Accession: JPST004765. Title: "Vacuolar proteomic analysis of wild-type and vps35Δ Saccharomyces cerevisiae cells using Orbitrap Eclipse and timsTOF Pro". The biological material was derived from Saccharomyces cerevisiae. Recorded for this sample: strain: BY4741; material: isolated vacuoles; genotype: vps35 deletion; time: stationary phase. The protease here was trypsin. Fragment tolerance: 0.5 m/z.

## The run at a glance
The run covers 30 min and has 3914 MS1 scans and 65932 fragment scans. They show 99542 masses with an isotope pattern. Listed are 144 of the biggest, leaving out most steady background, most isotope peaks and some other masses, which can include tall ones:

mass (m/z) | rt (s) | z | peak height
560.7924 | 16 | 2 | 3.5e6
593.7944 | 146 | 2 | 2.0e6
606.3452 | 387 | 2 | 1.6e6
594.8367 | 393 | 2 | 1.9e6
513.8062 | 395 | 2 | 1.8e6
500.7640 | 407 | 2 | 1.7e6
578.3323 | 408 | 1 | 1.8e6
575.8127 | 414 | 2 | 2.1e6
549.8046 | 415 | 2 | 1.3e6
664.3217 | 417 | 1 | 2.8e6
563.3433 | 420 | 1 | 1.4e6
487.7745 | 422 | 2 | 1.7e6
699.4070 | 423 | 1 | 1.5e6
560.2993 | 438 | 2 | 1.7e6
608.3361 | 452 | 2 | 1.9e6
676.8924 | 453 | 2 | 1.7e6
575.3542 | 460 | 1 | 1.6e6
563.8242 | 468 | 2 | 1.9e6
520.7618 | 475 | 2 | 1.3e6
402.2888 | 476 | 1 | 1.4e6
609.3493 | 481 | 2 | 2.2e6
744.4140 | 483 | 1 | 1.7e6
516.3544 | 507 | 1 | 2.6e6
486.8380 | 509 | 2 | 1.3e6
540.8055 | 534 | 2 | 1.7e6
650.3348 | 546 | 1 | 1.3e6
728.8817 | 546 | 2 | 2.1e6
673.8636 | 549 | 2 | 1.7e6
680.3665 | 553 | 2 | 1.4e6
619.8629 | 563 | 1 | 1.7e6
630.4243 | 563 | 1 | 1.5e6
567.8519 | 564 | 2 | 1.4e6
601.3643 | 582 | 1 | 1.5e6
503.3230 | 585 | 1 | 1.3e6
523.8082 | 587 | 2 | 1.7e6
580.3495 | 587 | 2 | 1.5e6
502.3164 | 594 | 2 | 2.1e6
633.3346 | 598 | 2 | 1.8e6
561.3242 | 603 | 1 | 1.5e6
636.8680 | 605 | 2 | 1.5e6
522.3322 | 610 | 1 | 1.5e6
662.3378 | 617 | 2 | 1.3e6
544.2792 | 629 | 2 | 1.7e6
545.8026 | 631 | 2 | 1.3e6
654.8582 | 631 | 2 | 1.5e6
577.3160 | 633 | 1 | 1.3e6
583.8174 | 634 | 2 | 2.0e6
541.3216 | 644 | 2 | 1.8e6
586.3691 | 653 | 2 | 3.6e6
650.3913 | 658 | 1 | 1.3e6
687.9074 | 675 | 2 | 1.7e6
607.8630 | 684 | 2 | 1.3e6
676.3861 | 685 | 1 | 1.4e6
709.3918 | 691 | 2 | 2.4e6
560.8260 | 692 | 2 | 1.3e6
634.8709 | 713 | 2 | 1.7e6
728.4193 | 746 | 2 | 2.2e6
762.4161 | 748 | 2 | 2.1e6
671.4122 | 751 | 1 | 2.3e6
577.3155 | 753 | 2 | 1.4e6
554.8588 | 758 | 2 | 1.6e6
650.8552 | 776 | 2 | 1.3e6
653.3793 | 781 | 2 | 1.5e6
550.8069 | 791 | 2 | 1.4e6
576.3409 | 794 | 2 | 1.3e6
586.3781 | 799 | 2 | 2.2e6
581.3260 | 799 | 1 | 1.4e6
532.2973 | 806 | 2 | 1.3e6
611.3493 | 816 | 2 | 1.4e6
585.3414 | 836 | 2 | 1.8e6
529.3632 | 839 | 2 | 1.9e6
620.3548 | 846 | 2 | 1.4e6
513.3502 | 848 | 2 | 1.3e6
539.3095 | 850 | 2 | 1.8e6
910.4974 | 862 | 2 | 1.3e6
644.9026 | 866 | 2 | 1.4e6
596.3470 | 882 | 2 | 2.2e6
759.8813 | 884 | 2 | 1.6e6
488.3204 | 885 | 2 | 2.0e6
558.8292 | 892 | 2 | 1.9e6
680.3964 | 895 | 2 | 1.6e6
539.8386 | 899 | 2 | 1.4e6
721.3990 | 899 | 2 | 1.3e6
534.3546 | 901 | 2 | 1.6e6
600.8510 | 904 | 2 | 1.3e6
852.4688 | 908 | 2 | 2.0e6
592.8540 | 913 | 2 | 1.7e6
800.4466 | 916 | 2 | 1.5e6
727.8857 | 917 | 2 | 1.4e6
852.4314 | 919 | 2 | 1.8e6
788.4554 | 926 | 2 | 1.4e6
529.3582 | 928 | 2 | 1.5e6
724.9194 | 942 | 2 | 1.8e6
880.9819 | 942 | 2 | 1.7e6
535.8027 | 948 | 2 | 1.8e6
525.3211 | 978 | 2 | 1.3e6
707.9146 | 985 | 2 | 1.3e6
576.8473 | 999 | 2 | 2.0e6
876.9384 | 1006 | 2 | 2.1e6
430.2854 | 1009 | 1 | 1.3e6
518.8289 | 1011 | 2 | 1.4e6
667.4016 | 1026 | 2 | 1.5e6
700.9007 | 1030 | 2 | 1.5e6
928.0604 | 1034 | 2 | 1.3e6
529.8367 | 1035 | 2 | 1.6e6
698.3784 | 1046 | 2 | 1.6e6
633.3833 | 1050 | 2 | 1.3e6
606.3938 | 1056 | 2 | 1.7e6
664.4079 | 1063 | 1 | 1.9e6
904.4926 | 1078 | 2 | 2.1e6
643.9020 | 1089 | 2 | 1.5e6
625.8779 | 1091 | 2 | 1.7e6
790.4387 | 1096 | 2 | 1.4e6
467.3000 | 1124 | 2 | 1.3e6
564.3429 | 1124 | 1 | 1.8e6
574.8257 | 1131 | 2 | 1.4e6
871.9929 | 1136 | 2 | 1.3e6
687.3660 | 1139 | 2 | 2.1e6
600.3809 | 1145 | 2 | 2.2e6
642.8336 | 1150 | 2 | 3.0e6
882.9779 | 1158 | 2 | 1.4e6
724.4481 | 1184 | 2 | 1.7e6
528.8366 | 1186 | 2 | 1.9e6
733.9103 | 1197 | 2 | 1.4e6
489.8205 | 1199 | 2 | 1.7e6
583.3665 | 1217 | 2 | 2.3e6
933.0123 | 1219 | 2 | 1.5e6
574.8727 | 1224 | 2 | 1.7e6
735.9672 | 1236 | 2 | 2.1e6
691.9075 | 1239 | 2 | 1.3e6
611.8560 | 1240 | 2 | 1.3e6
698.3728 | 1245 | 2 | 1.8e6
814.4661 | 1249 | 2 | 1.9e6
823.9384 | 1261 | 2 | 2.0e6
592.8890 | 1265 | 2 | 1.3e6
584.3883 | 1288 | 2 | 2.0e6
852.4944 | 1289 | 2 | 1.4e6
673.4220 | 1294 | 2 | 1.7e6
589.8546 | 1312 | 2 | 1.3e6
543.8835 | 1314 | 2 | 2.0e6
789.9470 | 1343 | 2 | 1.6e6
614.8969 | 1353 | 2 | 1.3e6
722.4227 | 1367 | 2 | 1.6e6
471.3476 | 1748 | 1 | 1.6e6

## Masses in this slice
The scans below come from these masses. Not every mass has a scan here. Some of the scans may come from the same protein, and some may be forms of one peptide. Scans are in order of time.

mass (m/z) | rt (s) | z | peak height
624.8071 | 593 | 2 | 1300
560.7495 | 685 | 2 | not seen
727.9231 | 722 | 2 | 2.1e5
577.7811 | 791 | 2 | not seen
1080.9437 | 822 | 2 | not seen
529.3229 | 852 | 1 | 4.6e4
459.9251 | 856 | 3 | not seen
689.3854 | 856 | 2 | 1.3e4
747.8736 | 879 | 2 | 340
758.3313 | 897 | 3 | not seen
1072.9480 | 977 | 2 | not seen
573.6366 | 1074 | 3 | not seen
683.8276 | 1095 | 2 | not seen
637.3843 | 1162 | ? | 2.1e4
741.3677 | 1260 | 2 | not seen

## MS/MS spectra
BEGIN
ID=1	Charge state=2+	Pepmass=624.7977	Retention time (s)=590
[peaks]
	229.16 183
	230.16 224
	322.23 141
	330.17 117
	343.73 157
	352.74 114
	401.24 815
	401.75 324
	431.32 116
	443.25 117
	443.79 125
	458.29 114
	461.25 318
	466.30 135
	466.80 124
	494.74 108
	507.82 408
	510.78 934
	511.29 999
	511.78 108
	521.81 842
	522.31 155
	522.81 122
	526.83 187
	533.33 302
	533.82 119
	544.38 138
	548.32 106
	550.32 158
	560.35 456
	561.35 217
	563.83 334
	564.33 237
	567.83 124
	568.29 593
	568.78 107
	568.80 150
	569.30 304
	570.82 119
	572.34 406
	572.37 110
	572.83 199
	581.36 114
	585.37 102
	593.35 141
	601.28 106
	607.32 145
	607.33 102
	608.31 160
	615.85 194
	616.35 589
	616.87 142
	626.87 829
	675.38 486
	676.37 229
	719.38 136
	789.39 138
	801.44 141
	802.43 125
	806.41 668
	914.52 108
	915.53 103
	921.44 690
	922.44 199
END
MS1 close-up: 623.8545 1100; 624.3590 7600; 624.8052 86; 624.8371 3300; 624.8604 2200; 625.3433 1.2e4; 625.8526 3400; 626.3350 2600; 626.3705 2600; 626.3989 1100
Match: LDVDMDEQRK 0.99
From: ATP-dependent (S)-NAD(P)H-hydrate dehydratase (NNR2, P36059)
Matched peaks: b2 (229.16) | y3 (431.32) | b4 (443.25) | y7++ (461.25) | y8++ (510.78) | y4 (560.35) | y4 isotope (561.35) | y9++ (568.29) | precursor-H2O++ (615.85) | y5 (675.38) | y5 isotope (676.37) | y6-NH3 (789.39) | y6 (806.41) | y7 (921.44) | y7 isotope (922.44)

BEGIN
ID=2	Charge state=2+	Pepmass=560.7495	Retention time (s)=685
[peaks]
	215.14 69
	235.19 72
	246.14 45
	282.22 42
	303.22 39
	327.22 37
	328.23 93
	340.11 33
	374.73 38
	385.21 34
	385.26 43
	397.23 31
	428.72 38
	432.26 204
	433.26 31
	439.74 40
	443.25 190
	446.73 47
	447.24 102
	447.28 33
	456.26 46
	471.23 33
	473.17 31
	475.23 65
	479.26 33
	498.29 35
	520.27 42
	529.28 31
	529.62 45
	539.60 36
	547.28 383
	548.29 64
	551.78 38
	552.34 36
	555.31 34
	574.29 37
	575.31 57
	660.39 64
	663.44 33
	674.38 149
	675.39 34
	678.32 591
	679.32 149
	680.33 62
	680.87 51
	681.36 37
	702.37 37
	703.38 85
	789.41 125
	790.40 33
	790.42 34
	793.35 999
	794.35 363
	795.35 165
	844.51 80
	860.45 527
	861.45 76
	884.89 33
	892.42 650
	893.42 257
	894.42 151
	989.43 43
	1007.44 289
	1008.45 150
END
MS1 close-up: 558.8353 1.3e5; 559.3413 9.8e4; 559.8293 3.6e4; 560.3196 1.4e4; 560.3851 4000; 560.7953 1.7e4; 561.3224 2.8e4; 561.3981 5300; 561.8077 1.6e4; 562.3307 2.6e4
Against scan 1, the neutral mass is about 128.10 Da lighter. Shared peaks include scan 1's b4. Shifted by that mass: that scan's y3 to 303.22 (y2 here), y4 to 432.26 (y3 here), y5 to 547.28 (y4 here), y6 to 678.32 (y5 here), y7 to 793.35 (y6 here).
Match: LDVDMDEQR 0.99
From: ATP-dependent (S)-NAD(P)H-hydrate dehydratase (NNR2, P36059)
Matched peaks: y2 (303.22) | b3 (328.23) | y6++ (397.23) | y3 (432.26) | y3 isotope (433.26) | b4 (443.25) | y7++ (446.73) | y4-H2O (529.28) | y4 (547.28) | y4 isotope (548.29) | precursor-H2O++ (551.78) | b5 (574.29) | y5-H2O (660.39) | y5 (678.32) | y5 isotope (679.32) | y6 (793.35) | y6 isotope (794.35) | y7 (892.42) | y7 isotope (893.42) | y8-H2O (989.43) | y8 (1007.44) | y8 isotope (1008.45)

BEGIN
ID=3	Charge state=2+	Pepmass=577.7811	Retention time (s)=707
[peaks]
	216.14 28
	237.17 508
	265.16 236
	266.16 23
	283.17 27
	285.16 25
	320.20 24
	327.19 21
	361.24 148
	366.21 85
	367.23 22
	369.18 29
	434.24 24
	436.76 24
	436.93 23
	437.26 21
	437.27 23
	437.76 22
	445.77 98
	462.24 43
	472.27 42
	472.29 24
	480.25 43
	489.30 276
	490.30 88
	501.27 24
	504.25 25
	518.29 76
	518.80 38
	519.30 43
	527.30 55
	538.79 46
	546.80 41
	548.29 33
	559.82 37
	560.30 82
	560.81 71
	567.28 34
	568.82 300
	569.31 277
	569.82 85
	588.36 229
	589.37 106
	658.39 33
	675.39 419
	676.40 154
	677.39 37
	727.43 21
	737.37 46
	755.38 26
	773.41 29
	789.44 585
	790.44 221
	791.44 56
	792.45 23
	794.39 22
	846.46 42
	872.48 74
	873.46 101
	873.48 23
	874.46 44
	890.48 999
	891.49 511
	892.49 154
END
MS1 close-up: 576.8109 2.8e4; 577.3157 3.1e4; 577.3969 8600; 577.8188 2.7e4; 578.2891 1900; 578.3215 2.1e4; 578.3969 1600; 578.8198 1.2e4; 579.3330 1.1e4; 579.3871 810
Match: TYTNSVQWR 0.99
From: Low-affinity glucose transporter HXT4 (HXT4, P32467)
Matched peaks: a2 (237.17) | b2 (265.16) | y2 (361.24) | b3 (366.21) | b3 isotope (367.23) | y7++ (445.77) | b4-H2O (462.24) | y3-NH3 (472.27) | b4 (480.25) | y3 (489.30) | y3 isotope (490.30) | y8++ (527.30) | b5 (567.28) | precursor-H2O++ (568.82) | y4 (588.36) | y4 isotope (589.37) | y5-NH3 (658.39) | y5 (675.39) | y5 isotope (676.40) | y6 (789.44) | y6 isotope (790.44) | b7 (794.39) | y7-H2O (872.48) | y7-NH3 (873.46) | y7 (890.48) | y7 isotope (891.49)

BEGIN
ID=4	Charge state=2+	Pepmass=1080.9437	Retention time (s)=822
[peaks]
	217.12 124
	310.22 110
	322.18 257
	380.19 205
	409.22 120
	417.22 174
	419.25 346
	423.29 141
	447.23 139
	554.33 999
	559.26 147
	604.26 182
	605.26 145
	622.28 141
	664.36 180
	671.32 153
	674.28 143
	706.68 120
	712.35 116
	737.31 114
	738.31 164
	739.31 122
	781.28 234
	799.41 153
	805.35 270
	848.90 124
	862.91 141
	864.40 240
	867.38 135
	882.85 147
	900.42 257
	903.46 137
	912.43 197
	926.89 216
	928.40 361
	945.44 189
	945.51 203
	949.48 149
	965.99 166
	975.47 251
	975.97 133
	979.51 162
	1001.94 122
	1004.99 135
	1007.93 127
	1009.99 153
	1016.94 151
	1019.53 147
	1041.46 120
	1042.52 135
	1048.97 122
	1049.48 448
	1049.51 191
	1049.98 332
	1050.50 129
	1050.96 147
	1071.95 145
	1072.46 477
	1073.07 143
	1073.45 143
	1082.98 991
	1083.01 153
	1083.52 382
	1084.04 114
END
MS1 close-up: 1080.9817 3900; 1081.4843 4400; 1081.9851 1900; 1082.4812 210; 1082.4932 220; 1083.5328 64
Match: GTDYNADDLM[Oxidation]HDDQPFYK 0.99
From: Low-affinity glucose transporter HXT4 (HXT4, P32467)
Matched peaks: y2 (310.22) | a4 (409.22) | b4-H2O (419.25) | y4 (554.33) | b6-H2O (604.26) | b6 (622.28) | y5-H2O (664.36) | b7 (737.31) | y14++ (862.91) | y7 (912.43) | y16++ (1001.94) | y8 (1049.48) | precursor-H2O++ (1071.95)

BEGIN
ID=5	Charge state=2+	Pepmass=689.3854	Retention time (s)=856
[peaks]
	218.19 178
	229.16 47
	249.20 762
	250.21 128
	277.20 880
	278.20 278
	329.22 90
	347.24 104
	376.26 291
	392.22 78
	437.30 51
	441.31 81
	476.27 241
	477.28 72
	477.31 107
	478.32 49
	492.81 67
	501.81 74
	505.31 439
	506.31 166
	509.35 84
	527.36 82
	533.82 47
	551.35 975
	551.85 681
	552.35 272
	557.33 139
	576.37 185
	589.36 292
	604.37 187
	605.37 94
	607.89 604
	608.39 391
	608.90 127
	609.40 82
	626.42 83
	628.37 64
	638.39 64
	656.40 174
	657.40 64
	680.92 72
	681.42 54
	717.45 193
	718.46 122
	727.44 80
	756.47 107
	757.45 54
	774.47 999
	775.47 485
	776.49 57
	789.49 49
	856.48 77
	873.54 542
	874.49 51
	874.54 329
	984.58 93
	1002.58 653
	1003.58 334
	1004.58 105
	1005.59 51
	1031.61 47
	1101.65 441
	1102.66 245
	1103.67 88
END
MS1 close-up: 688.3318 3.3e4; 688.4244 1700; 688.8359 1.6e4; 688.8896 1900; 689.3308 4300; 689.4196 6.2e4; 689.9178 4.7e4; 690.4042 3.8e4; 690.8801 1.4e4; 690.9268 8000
Match: YLVEVGKIEEAK 0.99
From: Low-affinity glucose transporter HXT4 (HXT4, P32467) (or a close relative)
Matched peaks: y2 (218.19) | a2 (249.20) | b2 (277.20) | y3-H2O (329.22) | y3 (347.24) | b3 (376.26) | y8++ (437.30) | y4 (476.27) | y9-H2O++ (492.81) | y9++ (501.81) | b4 (505.31) | b4 isotope (506.31) | y10++ (551.35) | a5 (576.37) | y5 (589.36) | b5 (604.37) | b5 isotope (605.37) | y11++ (607.89) | y6 (717.45) | y7-H2O (756.47) | y7 (774.47) | y7 isotope (775.47) | b7 (789.49) | y8-NH3 (856.48) | y8 (873.54) | y8 isotope (874.49) | y9-H2O (984.58) | y9 (1002.58) | y9 isotope (1003.58) | b9 (1031.61) | y10 (1101.65) | y10 isotope (1102.66)

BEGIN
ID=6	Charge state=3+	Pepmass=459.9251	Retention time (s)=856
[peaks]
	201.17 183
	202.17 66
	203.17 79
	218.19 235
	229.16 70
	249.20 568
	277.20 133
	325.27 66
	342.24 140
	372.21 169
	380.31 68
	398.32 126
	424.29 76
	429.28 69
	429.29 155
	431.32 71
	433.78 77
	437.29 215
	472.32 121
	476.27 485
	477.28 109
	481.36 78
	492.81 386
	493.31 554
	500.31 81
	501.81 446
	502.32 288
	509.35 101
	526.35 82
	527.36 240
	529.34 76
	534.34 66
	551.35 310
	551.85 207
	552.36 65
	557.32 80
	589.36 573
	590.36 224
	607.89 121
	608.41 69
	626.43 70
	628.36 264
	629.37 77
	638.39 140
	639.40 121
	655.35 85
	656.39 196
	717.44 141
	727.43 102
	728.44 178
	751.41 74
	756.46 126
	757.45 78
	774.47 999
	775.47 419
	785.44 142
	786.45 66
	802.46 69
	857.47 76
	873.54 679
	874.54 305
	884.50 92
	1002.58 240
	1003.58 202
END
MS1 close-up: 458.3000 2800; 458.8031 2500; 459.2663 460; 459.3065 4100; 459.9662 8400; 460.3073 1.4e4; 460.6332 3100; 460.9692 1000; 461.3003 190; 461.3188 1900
The same neutral mass as scan 5, in a different charge state and at about the same time. Shared peaks include that scan's y5, y6, y7, y8, y8++, y9, y9++ and y10++.
Match: YLVEVGKIEEAK 0.99
From: Low-affinity glucose transporter HXT4 (HXT4, P32467) (or a close relative)
Matched peaks: y2-NH3 (201.17) | y2 (218.19) | a2 (249.20) | b2 (277.20) | y8++ (437.29) | y4 (476.27) | y4 isotope (477.28) | y9-H2O++ (492.81) | y9++ (501.81) | y10++ (551.35) | y5 (589.36) | y5 isotope (590.36) | y6 (717.44) | y7-H2O (756.46) | y7 (774.47) | y7 isotope (775.47) | y8 (873.54) | y8 isotope (874.54) | y9 (1002.58)

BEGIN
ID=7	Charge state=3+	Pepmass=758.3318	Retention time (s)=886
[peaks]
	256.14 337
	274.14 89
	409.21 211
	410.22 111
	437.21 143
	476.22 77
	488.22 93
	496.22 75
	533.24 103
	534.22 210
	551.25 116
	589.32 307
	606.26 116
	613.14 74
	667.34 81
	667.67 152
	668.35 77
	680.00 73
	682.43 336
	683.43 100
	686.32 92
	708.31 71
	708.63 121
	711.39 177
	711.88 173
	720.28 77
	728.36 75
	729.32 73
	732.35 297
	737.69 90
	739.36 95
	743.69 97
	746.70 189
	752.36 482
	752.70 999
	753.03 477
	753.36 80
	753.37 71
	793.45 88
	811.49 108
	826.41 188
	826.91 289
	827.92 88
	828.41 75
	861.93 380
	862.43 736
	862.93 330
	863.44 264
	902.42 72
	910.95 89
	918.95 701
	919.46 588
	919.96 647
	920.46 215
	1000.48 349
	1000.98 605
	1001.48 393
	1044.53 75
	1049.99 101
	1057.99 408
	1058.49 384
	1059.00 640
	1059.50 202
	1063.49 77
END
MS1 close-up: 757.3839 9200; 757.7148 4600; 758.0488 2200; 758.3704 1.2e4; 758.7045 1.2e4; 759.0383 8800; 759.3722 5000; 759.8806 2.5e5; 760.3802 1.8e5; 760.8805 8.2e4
Match: GTDYNADDLMHDDQPFYKK 0.99
From: Low-affinity glucose transporter HXT4 (HXT4, P32467)
Matched peaks: b3-H2O (256.14) | b3 (274.14) | a4 (409.21) | b4 (437.21) | b5-H2O (533.24) | b5-NH3 (534.22) | b5 (551.25) | y9++ (589.32) | y15+++ (613.14) | y16+++ (667.67) | y5 (682.43) | y5 isotope (683.43) | y11++ (711.39) | b7-NH3 (720.28) | b13++ (732.35) | precursor-H2O+++ (752.70) | y6-NH3 (793.45) | y13++ (826.41) | y14++ (861.93) | y17++ (1057.99)

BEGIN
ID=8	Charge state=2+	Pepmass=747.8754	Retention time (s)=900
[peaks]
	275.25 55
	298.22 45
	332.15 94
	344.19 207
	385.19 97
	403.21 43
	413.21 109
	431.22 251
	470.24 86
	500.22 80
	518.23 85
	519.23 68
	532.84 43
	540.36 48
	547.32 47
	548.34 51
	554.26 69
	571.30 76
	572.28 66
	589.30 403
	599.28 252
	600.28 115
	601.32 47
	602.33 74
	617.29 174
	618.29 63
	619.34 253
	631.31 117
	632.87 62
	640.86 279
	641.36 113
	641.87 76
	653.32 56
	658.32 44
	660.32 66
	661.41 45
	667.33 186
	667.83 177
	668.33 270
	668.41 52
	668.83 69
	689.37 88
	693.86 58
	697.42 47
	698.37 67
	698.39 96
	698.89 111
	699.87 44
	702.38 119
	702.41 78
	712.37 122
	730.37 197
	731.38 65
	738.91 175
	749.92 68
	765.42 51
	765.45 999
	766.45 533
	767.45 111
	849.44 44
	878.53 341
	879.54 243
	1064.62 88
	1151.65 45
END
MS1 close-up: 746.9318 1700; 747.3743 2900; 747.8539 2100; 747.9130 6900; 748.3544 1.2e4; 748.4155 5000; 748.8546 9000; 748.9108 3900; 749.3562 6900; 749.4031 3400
Match: VDESWLPETYKK 0.99
From: Increased recombination centers protein 22 (IRC22, P40006)
Matched peaks: y2 (275.25) | b3 (344.19) | a4 (403.21) | b4-H2O (413.21) | b4 (431.22) | y8++ (532.84) | a5 (589.30) | b5-H2O (599.28) | b5-H2O isotope (600.28) | b5 (617.29) | b5 isotope (618.29) | y10++ (640.86) | y5 (668.33) | y11-H2O++ (689.37) | y11++ (698.39) | a6 (702.38) | b6-H2O (712.37) | b6 (730.37) | b6 isotope (731.38) | precursor-H2O++ (738.91) | y6 (765.45) | y6 isotope (766.45) | y7 (878.53) | y7 isotope (879.54) | y8 (1064.62) | y9 (1151.65)

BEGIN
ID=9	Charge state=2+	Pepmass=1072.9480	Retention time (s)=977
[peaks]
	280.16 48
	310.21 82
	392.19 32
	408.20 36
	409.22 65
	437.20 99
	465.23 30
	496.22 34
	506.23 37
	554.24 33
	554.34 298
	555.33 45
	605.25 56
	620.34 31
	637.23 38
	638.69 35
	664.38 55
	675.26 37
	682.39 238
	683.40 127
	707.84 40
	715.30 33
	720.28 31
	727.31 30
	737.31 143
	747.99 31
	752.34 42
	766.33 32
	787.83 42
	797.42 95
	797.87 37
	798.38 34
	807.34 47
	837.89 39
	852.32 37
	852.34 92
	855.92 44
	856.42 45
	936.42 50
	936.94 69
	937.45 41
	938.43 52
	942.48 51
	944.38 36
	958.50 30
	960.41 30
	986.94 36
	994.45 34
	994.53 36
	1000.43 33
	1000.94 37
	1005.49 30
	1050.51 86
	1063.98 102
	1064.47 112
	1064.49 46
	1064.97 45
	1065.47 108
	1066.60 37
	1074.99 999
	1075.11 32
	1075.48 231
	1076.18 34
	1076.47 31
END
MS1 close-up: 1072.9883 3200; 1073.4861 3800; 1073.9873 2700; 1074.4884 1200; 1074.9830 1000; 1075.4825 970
Relative to scan 4, the neutral mass is about 15.99 Da lighter. The peaks in common include scan 4's b7, y2 and y4.
Match: GTDYNADDLMHDDQPFYK 0.99
From: Low-affinity glucose transporter HXT4 (HXT4, P32467)
Matched peaks: y2 (310.21) | a4 (409.22) | b4 (437.20) | y4 (554.34) | y4 isotope (555.33) | b6-NH3 (605.25) | y5-H2O (664.38) | y5 (682.39) | y5 isotope (683.40) | b7-NH3 (720.28) | b7 (737.31) | y6 (797.42) | b8 (852.34) | precursor-H2O++ (1063.98)

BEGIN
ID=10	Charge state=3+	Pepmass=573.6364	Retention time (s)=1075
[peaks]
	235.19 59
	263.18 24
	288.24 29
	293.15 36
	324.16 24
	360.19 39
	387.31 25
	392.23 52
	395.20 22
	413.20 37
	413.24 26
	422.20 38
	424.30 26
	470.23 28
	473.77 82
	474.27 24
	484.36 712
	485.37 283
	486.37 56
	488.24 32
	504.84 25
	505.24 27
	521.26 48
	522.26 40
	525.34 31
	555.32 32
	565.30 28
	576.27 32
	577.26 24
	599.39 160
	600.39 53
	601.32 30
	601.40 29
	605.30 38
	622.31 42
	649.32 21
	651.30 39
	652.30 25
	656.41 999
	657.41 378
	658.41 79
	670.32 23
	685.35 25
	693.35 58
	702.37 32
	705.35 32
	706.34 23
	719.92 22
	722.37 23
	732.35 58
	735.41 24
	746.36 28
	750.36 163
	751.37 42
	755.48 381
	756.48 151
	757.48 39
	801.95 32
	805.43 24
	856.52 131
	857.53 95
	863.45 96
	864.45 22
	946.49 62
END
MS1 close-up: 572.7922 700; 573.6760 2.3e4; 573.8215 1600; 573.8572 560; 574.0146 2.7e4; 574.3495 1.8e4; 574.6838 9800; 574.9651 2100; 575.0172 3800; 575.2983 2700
Match: INELAVDITSEKSSGR 0.90
From: T-complex protein 1 subunit eta (CCT7, P42943)
Matched peaks: b4 (470.23) | y9-H2O++ (473.77) | y7 (750.36) | y7 isotope (751.37) | b7 (755.48) | b7 isotope (756.48)

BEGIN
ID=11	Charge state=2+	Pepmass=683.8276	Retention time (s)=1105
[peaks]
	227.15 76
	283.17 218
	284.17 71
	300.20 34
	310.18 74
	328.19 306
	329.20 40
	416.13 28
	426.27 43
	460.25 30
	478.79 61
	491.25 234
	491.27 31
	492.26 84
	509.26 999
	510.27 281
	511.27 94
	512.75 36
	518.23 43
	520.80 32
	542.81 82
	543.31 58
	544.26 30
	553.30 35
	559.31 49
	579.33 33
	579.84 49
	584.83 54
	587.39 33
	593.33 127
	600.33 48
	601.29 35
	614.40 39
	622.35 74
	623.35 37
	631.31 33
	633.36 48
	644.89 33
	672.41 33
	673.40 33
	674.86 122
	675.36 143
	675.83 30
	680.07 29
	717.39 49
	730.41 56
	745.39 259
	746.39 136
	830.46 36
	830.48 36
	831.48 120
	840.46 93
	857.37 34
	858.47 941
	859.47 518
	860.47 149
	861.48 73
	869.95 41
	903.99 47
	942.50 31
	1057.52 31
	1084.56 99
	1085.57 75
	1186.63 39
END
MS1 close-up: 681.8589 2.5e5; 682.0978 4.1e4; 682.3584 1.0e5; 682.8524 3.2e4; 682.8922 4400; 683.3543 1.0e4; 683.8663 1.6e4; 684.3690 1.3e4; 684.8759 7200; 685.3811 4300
Match: KVDESWLPETY 0.99
From: Increased recombination centers protein 22 (IRC22, P40006)
Matched peaks: y2 (283.17) | y4-H2O (491.25) | y4 (509.26) | y4 isotope (510.27) | b9++ (542.81) | b5 (559.31) | b10++ (593.33) | y5 (622.35) | y5 isotope (623.35) | precursor-H2O++ (674.86) | a6 (717.39) | b6 (745.39) | b6 isotope (746.39) | a7 (830.46) | b7-H2O (840.46) | b7 (858.47) | b7 isotope (859.47) | b9 (1084.56) | b9 isotope (1085.57)

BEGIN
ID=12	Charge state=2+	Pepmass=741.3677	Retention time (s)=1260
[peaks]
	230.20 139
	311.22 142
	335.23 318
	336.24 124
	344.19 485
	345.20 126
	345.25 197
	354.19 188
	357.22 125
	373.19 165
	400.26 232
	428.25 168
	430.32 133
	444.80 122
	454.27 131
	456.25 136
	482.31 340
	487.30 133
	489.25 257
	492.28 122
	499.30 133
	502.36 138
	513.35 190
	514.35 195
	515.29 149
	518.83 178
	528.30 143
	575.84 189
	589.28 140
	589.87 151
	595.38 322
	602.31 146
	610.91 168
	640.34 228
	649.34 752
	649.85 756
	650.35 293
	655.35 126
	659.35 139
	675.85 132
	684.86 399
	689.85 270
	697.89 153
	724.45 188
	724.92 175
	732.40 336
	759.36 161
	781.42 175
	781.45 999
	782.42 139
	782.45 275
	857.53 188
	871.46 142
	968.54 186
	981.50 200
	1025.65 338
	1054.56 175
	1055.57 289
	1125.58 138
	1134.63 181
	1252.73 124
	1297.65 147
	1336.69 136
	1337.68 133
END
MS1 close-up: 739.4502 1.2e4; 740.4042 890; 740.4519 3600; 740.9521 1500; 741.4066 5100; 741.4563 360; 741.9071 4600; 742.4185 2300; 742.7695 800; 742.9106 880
Match: LAGN[Deamidated]ASWGEIFSTK 0.65; alternatively LAGN[Deamidated]ASWGELFSTK 0.30
From: Low-affinity glucose transporter HXT4 (HXT4, P32467) (or a close relative)
Matched peaks (first sequence): y2-H2O (230.20) | y3 (335.23) | b4 (357.22) | a5 (400.26) | b5 (428.25) | y4 (482.31) | a6 (487.30) | b6 (515.29) | y5 (595.38) | y12++ (649.34) | y13++ (684.86) | y6 (724.45) | precursor-H2O++ (732.40) | y7 (781.45) | y7 isotope (782.42) | y9 (1054.56) | y10 (1125.58) | y12 (1297.65)

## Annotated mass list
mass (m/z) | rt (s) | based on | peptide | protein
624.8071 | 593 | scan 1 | LDVDMDEQRK | NNR2
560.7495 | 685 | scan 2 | LDVDMDEQR | NNR2
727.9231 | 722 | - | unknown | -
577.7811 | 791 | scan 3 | TYTNSVQWR | HXT4
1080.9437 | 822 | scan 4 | GTDYNADDLM[Oxidation]HDDQPFYK | HXT4
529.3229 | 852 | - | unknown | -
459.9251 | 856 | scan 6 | YLVEVGKIEEAK | HXT4 (or a close relative)
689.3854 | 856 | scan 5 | YLVEVGKIEEAK | HXT4 (or a close relative)
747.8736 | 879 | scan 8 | VDESWLPETYKK | IRC22
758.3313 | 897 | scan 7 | GTDYNADDLMHDDQPFYKK | HXT4
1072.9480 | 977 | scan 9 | GTDYNADDLMHDDQPFYK | HXT4
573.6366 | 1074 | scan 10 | INELAVDITSEKSSGR | CCT7
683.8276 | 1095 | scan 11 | KVDESWLPETY | IRC22
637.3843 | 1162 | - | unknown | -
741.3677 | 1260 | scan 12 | LAGN[Deamidated]ASWGEIFSTK (I or L uncertain) | HXT4 (or a close relative)

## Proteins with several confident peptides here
- Scans 1 and 2: 2 peptides of ATP-dependent (S)-NAD(P)H-hydrate dehydratase (NNR2, P36059). These scans cover residues 95-104 of its 337 residues.
- Scans 3, 4, 5, 6, 7, 9 and 12: 5 peptides of Low-affinity glucose transporter HXT4 (HXT4, P32467). These scans cover residues 234-242, 268-279, 311-324 and 553-571 of its 576 residues. 2 of the peptides could also come from a close relative.
- Scans 8 and 11: 2 peptides of Increased recombination centers protein 22 (IRC22, P40006). These scans cover residues 213-225 of its 225 residues.